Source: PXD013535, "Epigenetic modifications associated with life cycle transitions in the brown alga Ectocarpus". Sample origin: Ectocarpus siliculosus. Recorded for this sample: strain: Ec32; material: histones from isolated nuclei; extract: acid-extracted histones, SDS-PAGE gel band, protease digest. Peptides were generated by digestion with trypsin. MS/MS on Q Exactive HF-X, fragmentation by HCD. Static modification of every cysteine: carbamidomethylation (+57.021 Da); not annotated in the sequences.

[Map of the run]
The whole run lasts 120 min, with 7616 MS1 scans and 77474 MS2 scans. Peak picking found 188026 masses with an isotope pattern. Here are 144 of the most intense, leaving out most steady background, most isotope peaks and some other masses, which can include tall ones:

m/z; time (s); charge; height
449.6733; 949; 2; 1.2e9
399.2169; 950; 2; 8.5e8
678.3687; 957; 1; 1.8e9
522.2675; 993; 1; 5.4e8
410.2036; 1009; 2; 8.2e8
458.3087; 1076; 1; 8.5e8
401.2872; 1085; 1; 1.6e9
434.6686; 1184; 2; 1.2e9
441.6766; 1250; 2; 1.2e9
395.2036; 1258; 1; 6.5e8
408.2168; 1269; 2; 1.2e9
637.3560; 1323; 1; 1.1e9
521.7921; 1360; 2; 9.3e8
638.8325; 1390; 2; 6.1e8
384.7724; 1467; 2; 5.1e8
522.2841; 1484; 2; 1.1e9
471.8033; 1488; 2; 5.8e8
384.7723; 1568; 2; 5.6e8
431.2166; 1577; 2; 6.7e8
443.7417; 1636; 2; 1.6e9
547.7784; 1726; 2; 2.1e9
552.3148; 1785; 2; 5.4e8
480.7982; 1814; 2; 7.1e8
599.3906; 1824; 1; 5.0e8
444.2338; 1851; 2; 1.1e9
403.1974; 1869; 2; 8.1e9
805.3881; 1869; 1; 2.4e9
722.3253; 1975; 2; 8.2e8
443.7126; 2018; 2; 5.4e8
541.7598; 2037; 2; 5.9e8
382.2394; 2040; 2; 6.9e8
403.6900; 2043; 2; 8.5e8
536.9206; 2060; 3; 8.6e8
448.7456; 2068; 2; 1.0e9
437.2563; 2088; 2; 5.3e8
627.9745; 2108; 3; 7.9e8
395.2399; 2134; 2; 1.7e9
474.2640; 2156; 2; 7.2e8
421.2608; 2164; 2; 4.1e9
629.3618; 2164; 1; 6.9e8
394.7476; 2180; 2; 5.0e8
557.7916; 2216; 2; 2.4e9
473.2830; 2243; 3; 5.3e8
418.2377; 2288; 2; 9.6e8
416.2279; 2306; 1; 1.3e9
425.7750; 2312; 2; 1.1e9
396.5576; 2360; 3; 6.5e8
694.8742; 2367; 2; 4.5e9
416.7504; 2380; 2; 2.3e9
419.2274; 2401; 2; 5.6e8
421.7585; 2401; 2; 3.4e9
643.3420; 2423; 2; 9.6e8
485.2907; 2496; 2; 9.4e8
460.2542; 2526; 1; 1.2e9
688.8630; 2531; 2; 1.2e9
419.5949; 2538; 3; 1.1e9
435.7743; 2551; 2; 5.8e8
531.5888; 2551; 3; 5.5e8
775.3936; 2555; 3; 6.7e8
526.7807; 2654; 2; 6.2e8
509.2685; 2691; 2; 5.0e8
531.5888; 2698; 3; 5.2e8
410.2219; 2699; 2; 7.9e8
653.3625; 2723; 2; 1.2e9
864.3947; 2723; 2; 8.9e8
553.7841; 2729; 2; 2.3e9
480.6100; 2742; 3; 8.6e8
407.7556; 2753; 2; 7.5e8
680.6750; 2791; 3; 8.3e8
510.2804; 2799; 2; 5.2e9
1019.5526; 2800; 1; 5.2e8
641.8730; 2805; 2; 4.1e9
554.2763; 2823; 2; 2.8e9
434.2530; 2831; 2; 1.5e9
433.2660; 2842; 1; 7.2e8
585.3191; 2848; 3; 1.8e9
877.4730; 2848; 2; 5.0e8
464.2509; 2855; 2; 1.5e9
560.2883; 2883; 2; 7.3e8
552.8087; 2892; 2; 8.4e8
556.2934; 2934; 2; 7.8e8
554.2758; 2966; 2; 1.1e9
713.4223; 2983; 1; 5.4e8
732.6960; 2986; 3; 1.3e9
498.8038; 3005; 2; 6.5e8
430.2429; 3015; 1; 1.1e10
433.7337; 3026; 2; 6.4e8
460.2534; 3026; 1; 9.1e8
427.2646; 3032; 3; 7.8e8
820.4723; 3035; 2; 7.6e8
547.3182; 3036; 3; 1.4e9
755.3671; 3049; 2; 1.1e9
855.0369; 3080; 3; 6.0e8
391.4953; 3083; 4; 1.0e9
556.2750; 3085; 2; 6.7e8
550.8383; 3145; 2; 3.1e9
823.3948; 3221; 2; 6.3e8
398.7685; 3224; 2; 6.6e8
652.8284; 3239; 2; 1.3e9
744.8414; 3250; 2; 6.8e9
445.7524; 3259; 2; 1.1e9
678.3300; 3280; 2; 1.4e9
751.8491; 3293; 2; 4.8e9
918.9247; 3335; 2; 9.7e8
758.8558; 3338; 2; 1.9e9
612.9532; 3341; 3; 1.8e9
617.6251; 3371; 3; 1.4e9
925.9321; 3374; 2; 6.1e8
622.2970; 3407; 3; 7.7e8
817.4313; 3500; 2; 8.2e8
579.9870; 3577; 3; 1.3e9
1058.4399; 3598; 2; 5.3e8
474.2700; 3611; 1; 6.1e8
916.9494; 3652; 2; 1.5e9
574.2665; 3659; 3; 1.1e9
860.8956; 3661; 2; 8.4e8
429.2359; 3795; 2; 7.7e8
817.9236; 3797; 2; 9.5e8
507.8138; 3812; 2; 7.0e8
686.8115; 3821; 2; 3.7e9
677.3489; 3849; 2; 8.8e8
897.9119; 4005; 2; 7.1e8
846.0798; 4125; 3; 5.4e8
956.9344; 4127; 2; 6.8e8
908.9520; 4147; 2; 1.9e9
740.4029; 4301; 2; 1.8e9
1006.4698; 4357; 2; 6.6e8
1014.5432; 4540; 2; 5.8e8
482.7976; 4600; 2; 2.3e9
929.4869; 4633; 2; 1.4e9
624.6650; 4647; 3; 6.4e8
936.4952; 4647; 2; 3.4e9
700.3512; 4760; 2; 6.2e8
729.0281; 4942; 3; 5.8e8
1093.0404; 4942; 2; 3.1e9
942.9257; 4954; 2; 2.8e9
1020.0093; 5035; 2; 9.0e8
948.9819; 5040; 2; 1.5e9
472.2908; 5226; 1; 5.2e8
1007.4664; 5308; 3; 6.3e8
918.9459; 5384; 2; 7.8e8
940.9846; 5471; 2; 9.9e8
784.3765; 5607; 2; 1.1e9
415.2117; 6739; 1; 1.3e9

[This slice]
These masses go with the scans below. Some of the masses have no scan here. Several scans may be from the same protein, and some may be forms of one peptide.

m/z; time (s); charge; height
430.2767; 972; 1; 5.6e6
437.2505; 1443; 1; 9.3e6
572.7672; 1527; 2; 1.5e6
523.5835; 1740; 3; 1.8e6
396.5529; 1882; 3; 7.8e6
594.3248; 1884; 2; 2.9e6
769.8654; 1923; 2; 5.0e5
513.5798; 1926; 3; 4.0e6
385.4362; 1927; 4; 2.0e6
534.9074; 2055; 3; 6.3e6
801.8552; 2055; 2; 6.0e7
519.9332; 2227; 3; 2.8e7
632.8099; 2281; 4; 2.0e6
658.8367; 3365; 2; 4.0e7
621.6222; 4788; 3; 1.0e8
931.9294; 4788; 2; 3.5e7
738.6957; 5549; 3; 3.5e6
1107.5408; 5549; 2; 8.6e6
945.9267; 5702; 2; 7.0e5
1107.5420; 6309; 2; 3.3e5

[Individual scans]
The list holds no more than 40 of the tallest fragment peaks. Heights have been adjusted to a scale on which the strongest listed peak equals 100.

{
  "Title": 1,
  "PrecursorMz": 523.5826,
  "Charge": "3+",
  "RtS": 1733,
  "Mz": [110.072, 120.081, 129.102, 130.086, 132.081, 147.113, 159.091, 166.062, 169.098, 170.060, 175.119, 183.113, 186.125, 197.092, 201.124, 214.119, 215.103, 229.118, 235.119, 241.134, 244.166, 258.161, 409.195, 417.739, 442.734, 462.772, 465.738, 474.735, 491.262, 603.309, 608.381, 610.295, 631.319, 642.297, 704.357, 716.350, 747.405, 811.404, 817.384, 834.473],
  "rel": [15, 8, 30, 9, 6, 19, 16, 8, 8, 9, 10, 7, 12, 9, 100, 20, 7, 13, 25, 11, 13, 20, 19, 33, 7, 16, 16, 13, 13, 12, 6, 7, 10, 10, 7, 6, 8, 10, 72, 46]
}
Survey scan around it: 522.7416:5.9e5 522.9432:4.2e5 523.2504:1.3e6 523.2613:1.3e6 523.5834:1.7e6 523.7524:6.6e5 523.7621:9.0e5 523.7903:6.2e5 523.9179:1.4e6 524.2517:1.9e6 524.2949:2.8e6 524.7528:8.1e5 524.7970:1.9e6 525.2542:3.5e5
Match: WVM[Oxidation]IEHHSSAMPK
Estimated confidence: 0.60
Other possibilities: WVMIEHHSSAM[Oxidation]PK (confidence 0.30)
Protein: a variant or close relative of Similar to Uncharacterized protein conserved in bacteria with a cystatin-like fold (Esi_0015_0187, D8LFP0)
Fragment matches (top candidate): imm. H at 110.072 | y1-H2O at 129.102 | y1-NH3 at 130.086 | y1 at 147.113 | imm. W at 159.091 | y2 at 244.166 | a2 at 258.161 | y11-CH4SO^2 at 610.295 | y11^2 at 642.297

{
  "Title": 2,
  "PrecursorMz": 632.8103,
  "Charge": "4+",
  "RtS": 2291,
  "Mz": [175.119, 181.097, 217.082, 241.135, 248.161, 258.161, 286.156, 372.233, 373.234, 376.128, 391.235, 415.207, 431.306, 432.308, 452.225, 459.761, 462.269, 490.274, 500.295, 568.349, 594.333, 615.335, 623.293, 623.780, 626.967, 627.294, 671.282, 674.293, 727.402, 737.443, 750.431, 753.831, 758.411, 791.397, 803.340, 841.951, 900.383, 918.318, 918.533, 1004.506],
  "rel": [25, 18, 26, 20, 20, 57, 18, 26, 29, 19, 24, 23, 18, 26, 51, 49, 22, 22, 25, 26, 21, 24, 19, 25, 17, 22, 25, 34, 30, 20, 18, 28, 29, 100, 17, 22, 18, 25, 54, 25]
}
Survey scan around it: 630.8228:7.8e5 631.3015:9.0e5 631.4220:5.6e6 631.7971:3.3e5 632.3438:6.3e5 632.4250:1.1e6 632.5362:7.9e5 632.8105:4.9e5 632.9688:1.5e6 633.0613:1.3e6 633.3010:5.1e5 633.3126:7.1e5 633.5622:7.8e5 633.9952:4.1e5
Match: WVM[Oxidation]IEHHSSAM[Oxidation]PTAPAGLKPAQH
Estimated confidence: 0.60
Protein: a variant or close relative of Similar to Uncharacterized protein conserved in bacteria with a cystatin-like fold (Esi_0015_0187, D8LFP0), if the peptide is right
Fragment matches: a2 at 258.161 | b2 at 286.156 | y4 at 452.225 | y9^2 at 459.761 | y12^2 at 594.333 | b11^2 at 671.282 | y7 at 750.431 | y9 at 918.533

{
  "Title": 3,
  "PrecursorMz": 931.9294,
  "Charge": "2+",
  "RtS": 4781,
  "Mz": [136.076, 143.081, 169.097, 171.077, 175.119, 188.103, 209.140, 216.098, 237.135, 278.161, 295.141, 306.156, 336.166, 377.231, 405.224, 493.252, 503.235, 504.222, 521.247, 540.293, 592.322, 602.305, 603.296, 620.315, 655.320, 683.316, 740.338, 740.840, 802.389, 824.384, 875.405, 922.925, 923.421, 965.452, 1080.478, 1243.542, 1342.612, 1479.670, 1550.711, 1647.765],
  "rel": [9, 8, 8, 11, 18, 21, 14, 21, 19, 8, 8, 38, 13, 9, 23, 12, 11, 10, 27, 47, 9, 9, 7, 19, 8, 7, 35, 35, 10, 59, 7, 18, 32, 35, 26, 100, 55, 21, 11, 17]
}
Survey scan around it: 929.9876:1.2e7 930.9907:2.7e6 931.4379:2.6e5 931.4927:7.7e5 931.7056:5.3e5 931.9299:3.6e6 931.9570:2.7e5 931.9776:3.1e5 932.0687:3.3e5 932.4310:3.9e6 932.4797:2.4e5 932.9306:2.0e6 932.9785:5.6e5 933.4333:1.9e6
Match: NTPAHVYDYFDFFAR
Estimated confidence: 0.99
Protein: Similar to Uncharacterized protein conserved in bacteria with a cystatin-like fold (Esi_0015_0187, D8LFP0)
Fragment matches: imm. Y at 136.076 | internal PA at 169.097 | y1 at 175.119 | a2 at 188.103 | internal HV-CO at 209.140 | b2 at 216.098 | internal HV at 237.135 | b3-H2O at 295.141 | internal PAH at 306.156 | internal PAHV at 405.224 | a5 at 493.252 | b5-H2O at 503.235 | b5-NH3 at 504.222 | b5 at 521.247 | y4 at 540.293 | a6 at 592.322 | b6-H2O at 602.305 | b6 at 620.315 | y5 at 655.320 | internal PAHVYD at 683.316 | y11^2 at 740.338 | y11^2 13C at 740.840 | y6 at 802.389 | y13^2 at 824.384 | p-H2O^2 at 922.925 | p-NH3^2 at 923.421 | y7 at 965.452 | y8 at 1080.478 | y9 at 1243.542 | y10 at 1342.612 | y11 at 1479.670 | y12 at 1550.711 | y13 at 1647.765

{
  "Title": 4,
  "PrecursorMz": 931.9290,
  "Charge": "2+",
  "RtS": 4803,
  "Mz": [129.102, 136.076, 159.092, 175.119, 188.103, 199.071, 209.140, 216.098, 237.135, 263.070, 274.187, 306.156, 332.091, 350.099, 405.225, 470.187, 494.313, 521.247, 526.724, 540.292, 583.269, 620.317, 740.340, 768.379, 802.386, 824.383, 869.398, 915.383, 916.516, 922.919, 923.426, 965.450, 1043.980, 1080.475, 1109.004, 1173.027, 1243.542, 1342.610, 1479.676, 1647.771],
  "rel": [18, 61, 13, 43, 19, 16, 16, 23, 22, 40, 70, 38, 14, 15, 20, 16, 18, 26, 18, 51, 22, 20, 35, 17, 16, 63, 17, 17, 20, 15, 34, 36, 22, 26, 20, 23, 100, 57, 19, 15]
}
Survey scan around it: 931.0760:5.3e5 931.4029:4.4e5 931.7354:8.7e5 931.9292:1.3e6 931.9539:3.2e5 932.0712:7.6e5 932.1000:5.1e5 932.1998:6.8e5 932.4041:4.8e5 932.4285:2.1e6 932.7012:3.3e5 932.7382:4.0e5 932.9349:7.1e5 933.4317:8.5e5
The same precursor as scan 3 and at about the same time. Recurring here: scan 3's y7, y8, y9, y10, y11, y11^2, y13 and y13^2.
Match: NTPAHVYDYFDFFAR
Estimated confidence: 0.99
Protein: Similar to Uncharacterized protein conserved in bacteria with a cystatin-like fold (Esi_0015_0187, D8LFP0)
Fragment matches: imm. Y at 136.076 | y1 at 175.119 | a2 at 188.103 | b2-NH3 at 199.071 | internal HV-CO at 209.140 | b2 at 216.098 | internal HV at 237.135 | internal PAH at 306.156 | internal PAHV at 405.225 | b5 at 521.247 | y4 at 540.292 | b6 at 620.317 | y11^2 at 740.340 | y6 at 802.386 | y13^2 at 824.383 | p-H2O^2 at 922.919 | p-H2O^2 13C at 923.426 | y7 at 965.450 | y8 at 1080.475 | y9 at 1243.542 | y10 at 1342.610 | y11 at 1479.676 | y13 at 1647.771

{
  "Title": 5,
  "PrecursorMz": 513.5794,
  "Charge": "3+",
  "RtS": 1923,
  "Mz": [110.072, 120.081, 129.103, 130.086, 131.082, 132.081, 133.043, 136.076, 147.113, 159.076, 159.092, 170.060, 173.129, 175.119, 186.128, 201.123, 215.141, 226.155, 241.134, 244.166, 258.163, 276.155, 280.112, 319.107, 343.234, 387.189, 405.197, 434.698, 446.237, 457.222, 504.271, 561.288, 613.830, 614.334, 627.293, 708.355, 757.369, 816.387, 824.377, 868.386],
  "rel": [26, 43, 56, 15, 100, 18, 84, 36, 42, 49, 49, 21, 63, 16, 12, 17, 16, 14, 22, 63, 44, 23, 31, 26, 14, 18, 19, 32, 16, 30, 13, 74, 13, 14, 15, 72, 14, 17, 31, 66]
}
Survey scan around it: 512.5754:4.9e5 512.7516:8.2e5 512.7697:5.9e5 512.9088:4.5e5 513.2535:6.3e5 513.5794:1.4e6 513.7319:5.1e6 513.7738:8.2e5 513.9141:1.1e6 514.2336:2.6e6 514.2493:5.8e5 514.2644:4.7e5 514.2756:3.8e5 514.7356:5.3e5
Match: WVMVEHHSSAMPK
Estimated confidence: 0.90
Protein: Similar to Uncharacterized protein conserved in bacteria with a cystatin-like fold (Esi_0015_0187, D8LFP0)
Fragment matches: imm. H at 110.072 | y1-H2O at 129.103 | y1-NH3 at 130.086 | y1 at 147.113 | imm. W at 159.092 | y2-H2O at 226.155 | y2 at 244.166 | a2 at 258.163 | y11^2 at 627.293 | y7 at 757.369
Likely interfering peptide: SACFGVEEK/2 at m/z 513.73, with b2 at 159.076 | y2 at 276.155 | b3 at 319.107 | y3 at 405.197 | y4 at 504.271 | y5 at 561.288 | y6 at 708.355 | y7 at 868.386

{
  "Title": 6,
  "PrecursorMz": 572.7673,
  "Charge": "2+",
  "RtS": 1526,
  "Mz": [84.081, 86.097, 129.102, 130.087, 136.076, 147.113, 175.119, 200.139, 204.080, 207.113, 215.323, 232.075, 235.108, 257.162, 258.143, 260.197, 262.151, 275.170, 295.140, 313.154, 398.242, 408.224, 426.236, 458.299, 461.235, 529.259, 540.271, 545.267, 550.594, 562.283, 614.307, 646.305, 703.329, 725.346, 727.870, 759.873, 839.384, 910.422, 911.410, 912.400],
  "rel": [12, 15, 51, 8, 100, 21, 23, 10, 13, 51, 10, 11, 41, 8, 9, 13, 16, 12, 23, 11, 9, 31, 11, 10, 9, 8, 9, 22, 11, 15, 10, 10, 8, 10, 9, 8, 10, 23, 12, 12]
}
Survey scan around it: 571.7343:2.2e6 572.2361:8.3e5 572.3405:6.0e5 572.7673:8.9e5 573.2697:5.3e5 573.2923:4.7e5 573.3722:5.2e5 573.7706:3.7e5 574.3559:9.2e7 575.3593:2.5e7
Match: YAANYTADQK
Estimated confidence: 0.99
Protein: Similar to Uncharacterized protein conserved in bacteria with a cystatin-like fold (Esi_0015_0187, D8LFP0)
Fragment matches: imm. K-NH3 at 84.081 | y1-H2O at 129.102 | y1-NH3 at 130.087 | imm. Y at 136.076 | y1 at 147.113 | a2 at 207.113 | b2 at 235.108 | y2-H2O at 257.162 | y2-NH3 at 258.143 | y2 at 275.170 | y4 at 461.235 | y5 at 562.283 | y6 at 725.346 | y7 at 839.384 | y8 at 910.422

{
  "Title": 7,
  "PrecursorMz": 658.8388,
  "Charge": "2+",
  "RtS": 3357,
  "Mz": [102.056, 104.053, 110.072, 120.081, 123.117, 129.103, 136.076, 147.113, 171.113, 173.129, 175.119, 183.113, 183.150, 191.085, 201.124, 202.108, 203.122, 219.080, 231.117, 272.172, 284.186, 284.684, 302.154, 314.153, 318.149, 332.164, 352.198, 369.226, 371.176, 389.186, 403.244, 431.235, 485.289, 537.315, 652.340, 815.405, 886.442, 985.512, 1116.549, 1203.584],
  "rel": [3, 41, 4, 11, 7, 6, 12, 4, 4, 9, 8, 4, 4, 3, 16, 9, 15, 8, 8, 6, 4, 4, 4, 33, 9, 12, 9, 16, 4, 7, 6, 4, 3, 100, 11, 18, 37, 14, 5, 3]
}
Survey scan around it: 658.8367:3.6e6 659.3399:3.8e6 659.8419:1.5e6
Match: LSMVAYDPAPPR
Estimated confidence: 0.99
Protein: Similar to Uncharacterized protein conserved in bacteria with a cystatin-like fold (Esi_0015_0187, D8LFP0)
Fragment matches: imm. M at 104.053 | imm. Y at 136.076 | internal VA at 171.113 | a2 at 173.129 | y1 at 175.119 | b2-H2O at 183.113 | internal SM-CO at 191.085 | b2 at 201.124 | internal MV-CO at 203.122 | internal SM at 219.080 | internal MV at 231.117 | y2 at 272.172 | internal MVA at 302.154 | b3-H2O at 314.153 | internal SMV at 318.149 | b3 at 332.164 | y3-NH3 at 352.198 | y3 at 369.226 | internal SMVA at 389.186 | b4 at 431.235 | y5 at 537.315 | y6 at 652.340 | y7 at 815.405 | y8 at 886.442 | y9 at 985.512 | y10 at 1116.549 | y11 at 1203.584

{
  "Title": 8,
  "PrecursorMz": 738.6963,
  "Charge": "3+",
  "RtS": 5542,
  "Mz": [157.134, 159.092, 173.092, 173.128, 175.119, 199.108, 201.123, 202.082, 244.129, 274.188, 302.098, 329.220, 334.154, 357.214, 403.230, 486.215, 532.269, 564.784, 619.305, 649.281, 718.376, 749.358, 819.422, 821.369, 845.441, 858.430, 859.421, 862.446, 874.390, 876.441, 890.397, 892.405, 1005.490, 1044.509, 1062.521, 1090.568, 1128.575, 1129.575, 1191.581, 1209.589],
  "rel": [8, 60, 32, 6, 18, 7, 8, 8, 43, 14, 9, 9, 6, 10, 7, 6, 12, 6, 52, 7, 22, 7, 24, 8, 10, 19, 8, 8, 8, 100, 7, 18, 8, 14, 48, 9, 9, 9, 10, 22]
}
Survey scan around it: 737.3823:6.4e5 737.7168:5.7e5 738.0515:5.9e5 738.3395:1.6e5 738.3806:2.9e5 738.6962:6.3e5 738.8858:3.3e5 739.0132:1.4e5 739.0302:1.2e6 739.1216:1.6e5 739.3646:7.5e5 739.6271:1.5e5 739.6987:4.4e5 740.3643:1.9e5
Match: TAAIYADDALFWGTVSEEVR
Estimated confidence: 0.99
Protein: Similar to Uncharacterized protein conserved in bacteria with a cystatin-like fold (Esi_0015_0187, D8LFP0)
Fragment matches: imm. W at 159.092 | b2 at 173.092 | internal TV-CO at 173.128 | y1 at 175.119 | internal TV at 201.123 | b3 at 244.129 | y2 at 274.188 | internal ADD at 302.098 | a4 at 329.220 | internal FW at 334.154 | b4 at 357.214 | y3 at 403.230 | y4 at 532.269 | y5 at 619.305 | y6 at 718.376 | y7 at 819.422 | b8 at 821.369 | y8-H2O at 858.430 | y8-NH3 at 859.421 | b9-H2O at 874.390 | y8 at 876.441 | b9 at 892.405 | b10 at 1005.490 | y9-H2O at 1044.509 | y9 at 1062.521 | y10-H2O at 1191.581 | y10 at 1209.589

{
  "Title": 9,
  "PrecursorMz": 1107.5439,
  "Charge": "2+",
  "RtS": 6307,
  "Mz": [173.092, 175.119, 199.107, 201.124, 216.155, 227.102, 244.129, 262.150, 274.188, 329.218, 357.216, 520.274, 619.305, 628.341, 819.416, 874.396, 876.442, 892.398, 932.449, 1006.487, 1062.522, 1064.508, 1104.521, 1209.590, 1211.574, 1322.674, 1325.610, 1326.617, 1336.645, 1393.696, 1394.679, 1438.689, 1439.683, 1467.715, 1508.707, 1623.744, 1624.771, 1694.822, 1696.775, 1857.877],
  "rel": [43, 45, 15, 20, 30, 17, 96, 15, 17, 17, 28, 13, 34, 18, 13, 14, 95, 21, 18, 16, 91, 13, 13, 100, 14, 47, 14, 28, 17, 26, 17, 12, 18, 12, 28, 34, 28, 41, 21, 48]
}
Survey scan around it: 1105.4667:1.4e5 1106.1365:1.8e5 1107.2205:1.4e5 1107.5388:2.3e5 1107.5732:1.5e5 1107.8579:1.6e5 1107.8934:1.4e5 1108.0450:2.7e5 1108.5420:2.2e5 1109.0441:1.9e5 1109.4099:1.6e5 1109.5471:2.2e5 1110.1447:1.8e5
Same neutral mass as scan 8, at another charge, but 13 min later. Shared peaks include that scan's b9, y1, y2, y5, y7, y8, y9 and y10.
Match: TAAIYADDALFWGTVSEEVR
Estimated confidence: 0.99
Protein: Similar to Uncharacterized protein conserved in bacteria with a cystatin-like fold (Esi_0015_0187, D8LFP0)
Fragment matches: b2 at 173.092 | y1 at 175.119 | internal TV at 201.124 | b3 at 244.129 | y2 at 274.188 | a4 at 329.218 | b4 at 357.216 | b5 at 520.274 | y5 at 619.305 | y7 at 819.416 | b9-H2O at 874.396 | y8 at 876.442 | b9 at 892.398 | y9 at 1062.522 | y10 at 1209.590 | y11 at 1322.674 | y12 at 1393.696 | y14 at 1623.744 | y15 at 1694.822 | y16 at 1857.877

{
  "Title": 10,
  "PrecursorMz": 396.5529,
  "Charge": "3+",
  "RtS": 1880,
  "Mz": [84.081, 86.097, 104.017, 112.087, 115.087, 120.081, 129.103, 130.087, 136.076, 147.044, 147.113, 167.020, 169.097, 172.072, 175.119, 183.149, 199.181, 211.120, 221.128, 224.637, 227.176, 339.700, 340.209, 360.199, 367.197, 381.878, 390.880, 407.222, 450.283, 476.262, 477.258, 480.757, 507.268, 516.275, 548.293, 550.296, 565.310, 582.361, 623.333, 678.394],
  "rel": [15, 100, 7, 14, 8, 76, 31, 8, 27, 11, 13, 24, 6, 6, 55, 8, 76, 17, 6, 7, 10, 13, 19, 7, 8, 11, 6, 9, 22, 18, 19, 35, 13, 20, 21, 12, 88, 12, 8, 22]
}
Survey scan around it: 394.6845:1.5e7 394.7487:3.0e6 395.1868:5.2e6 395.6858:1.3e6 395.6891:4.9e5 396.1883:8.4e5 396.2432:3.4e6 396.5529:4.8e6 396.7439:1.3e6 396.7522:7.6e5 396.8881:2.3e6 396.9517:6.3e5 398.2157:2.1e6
Match: ARFTFAYRR
Estimated confidence: 0.99
Protein: Similar to Uncharacterized protein conserved in bacteria with a cystatin-like fold (Esi_0015_0187, D8LFP0)
Fragment matches: imm. R-NH3 at 112.087 | imm. F at 120.081 | imm. Y at 136.076 | y1 at 175.119 | b2-NH3 at 211.120 | p-NH3^3 at 390.880 | y6^2 at 407.222 | b4 at 476.262 | y3-NH3 at 477.258 | y7^2 at 480.757 | b8^2 at 507.268 | y4-NH3 at 548.293 | y8-NH3^2 at 550.296 | b5 at 623.333

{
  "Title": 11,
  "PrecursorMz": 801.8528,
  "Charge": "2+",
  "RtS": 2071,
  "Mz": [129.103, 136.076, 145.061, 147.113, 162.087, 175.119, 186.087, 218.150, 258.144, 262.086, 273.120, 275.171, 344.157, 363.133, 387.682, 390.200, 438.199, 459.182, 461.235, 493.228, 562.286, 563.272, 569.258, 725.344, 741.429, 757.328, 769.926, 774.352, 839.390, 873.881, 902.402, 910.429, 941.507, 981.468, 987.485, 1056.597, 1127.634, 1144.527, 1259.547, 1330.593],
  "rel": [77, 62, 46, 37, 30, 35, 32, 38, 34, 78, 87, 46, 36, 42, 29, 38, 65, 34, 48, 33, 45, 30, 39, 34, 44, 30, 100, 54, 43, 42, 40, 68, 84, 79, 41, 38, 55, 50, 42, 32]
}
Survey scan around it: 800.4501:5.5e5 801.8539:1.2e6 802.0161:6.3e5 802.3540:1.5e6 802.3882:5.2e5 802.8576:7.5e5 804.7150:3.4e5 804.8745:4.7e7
Compared with scan 6, the neutral mass is about 458.17 Da heavier. Shared peaks include scan 6's y1, y2, y4, y5, y6, y7 and y8.
Match: SGQADYAANYTADQK
Estimated confidence: 0.99
Protein: Similar to Uncharacterized protein conserved in bacteria with a cystatin-like fold (Esi_0015_0187, D8LFP0)
Fragment matches: y1-H2O at 129.103 | imm. Y at 136.076 | b2 at 145.061 | y1 at 147.113 | internal GQ at 186.087 | y2-NH3 at 258.144 | b3 at 273.120 | y2 at 275.171 | b4 at 344.157 | y3 at 390.200 | b5 at 459.182 | y4 at 461.235 | y5 at 562.286 | y6 at 725.344 | y7 at 839.390 | y8 at 910.429 | y9 at 981.468 | y10 at 1144.527 | y11 at 1259.547 | y12 at 1330.593

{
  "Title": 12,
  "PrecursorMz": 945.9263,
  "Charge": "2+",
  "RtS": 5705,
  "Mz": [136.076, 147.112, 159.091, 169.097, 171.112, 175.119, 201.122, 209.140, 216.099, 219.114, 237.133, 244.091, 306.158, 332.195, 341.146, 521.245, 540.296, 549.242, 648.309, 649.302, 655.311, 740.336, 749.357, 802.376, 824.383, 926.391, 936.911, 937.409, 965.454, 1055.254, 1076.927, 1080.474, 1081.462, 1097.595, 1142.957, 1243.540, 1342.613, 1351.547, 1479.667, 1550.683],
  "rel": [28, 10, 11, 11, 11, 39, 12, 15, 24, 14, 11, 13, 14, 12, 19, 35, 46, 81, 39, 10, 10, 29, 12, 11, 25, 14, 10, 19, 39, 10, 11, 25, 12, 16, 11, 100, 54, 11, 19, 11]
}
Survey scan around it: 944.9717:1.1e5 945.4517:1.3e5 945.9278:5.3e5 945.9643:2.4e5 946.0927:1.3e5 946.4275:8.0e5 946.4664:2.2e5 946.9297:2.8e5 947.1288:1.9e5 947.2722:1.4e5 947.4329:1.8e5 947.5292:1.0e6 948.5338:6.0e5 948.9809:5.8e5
Relative to scan 3, the neutral mass is about 27.99 Da heavier. Recurring here: scan 3's y7, y8, y9, y10, y11, y11^2, y12 and y13^2. Moved by the same mass: that scan's b2 to 244.091, b5 to 549.242, b6 to 648.309.
Match: [Formyl]-NTPAHVYDYFDFFAR
Estimated confidence: 0.85
Protein: Similar to Uncharacterized protein conserved in bacteria with a cystatin-like fold (Esi_0015_0187, D8LFP0)
Fragment matches: imm. Y at 136.076 | internal PA at 169.097 | y1 at 175.119 | internal HV-CO at 209.140 | a2 at 216.099 | internal FA at 219.114 | internal HV at 237.133 | b2 at 244.091 | internal PAH at 306.158 | b3 at 341.146 | a5 at 521.245 | y4 at 540.296 | b5 at 549.242 | b6 at 648.309 | y5 at 655.311 | y11^2 at 740.336 | y6 at 802.376 | y13^2 at 824.383 | b8 at 926.391 | p-H2O^2 at 936.911 | p-NH3^2 at 937.409 | y7 at 965.454 | y8 at 1080.474 | y9 at 1243.540 | y10 at 1342.613 | b11 at 1351.547 | y11 at 1479.667 | y12 at 1550.683

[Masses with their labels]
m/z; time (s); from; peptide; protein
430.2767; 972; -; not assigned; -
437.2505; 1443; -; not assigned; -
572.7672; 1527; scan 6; YAANYTADQK; Similar to Uncharacterized protein conserved in bacteria with a cystatin-like fold (D8LFP0)
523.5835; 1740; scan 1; WVM[Oxidation]IEHHSSAMPK (site uncertain); a variant or close relative of Similar to Uncharacterized protein conserved in bacteria with a cystatin-like fold (D8LFP0)
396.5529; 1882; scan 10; ARFTFAYRR; Similar to Uncharacterized protein conserved in bacteria with a cystatin-like fold (D8LFP0)
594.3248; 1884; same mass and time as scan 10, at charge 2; ARFTFAYRR; Similar to Uncharacterized protein conserved in bacteria with a cystatin-like fold (D8LFP0)
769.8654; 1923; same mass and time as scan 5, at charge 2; WVMVEHHSSAMPK; Similar to Uncharacterized protein conserved in bacteria with a cystatin-like fold (D8LFP0)
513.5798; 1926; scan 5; WVMVEHHSSAMPK; Similar to Uncharacterized protein conserved in bacteria with a cystatin-like fold (D8LFP0)
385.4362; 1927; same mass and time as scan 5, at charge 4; WVMVEHHSSAMPK; Similar to Uncharacterized protein conserved in bacteria with a cystatin-like fold (D8LFP0)
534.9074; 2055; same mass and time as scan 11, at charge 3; SGQADYAANYTADQK; Similar to Uncharacterized protein conserved in bacteria with a cystatin-like fold (D8LFP0)
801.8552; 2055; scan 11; SGQADYAANYTADQK; Similar to Uncharacterized protein conserved in bacteria with a cystatin-like fold (D8LFP0)
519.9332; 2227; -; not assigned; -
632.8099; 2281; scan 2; WVM[Oxidation]IEHHSSAM[Oxidation]PTAPAGLKPAQH (uncertain); a variant or close relative of Similar to Uncharacterized protein conserved in bacteria with a cystatin-like fold (D8LFP0), if the peptide is right
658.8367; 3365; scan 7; LSMVAYDPAPPR; Similar to Uncharacterized protein conserved in bacteria with a cystatin-like fold (D8LFP0)
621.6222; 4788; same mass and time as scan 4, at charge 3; NTPAHVYDYFDFFAR; Similar to Uncharacterized protein conserved in bacteria with a cystatin-like fold (D8LFP0)
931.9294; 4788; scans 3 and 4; NTPAHVYDYFDFFAR; Similar to Uncharacterized protein conserved in bacteria with a cystatin-like fold (D8LFP0)
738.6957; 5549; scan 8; TAAIYADDALFWGTVSEEVR; Similar to Uncharacterized protein conserved in bacteria with a cystatin-like fold (D8LFP0)
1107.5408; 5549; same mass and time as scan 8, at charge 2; TAAIYADDALFWGTVSEEVR; Similar to Uncharacterized protein conserved in bacteria with a cystatin-like fold (D8LFP0)
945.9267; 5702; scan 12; [Formyl]-NTPAHVYDYFDFFAR; Similar to Uncharacterized protein conserved in bacteria with a cystatin-like fold (D8LFP0)
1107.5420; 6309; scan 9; TAAIYADDALFWGTVSEEVR; Similar to Uncharacterized protein conserved in bacteria with a cystatin-like fold (D8LFP0)

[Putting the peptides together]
- Scans 1, 3, 4, 5, 6, 7, 8, 9, 10, 11 and 12: 8 peptides of Similar to Uncharacterized protein conserved in bacteria with a cystatin-like fold (Esi_0015_0187, D8LFP0) or of its close relatives. Scan 2 may belong here too.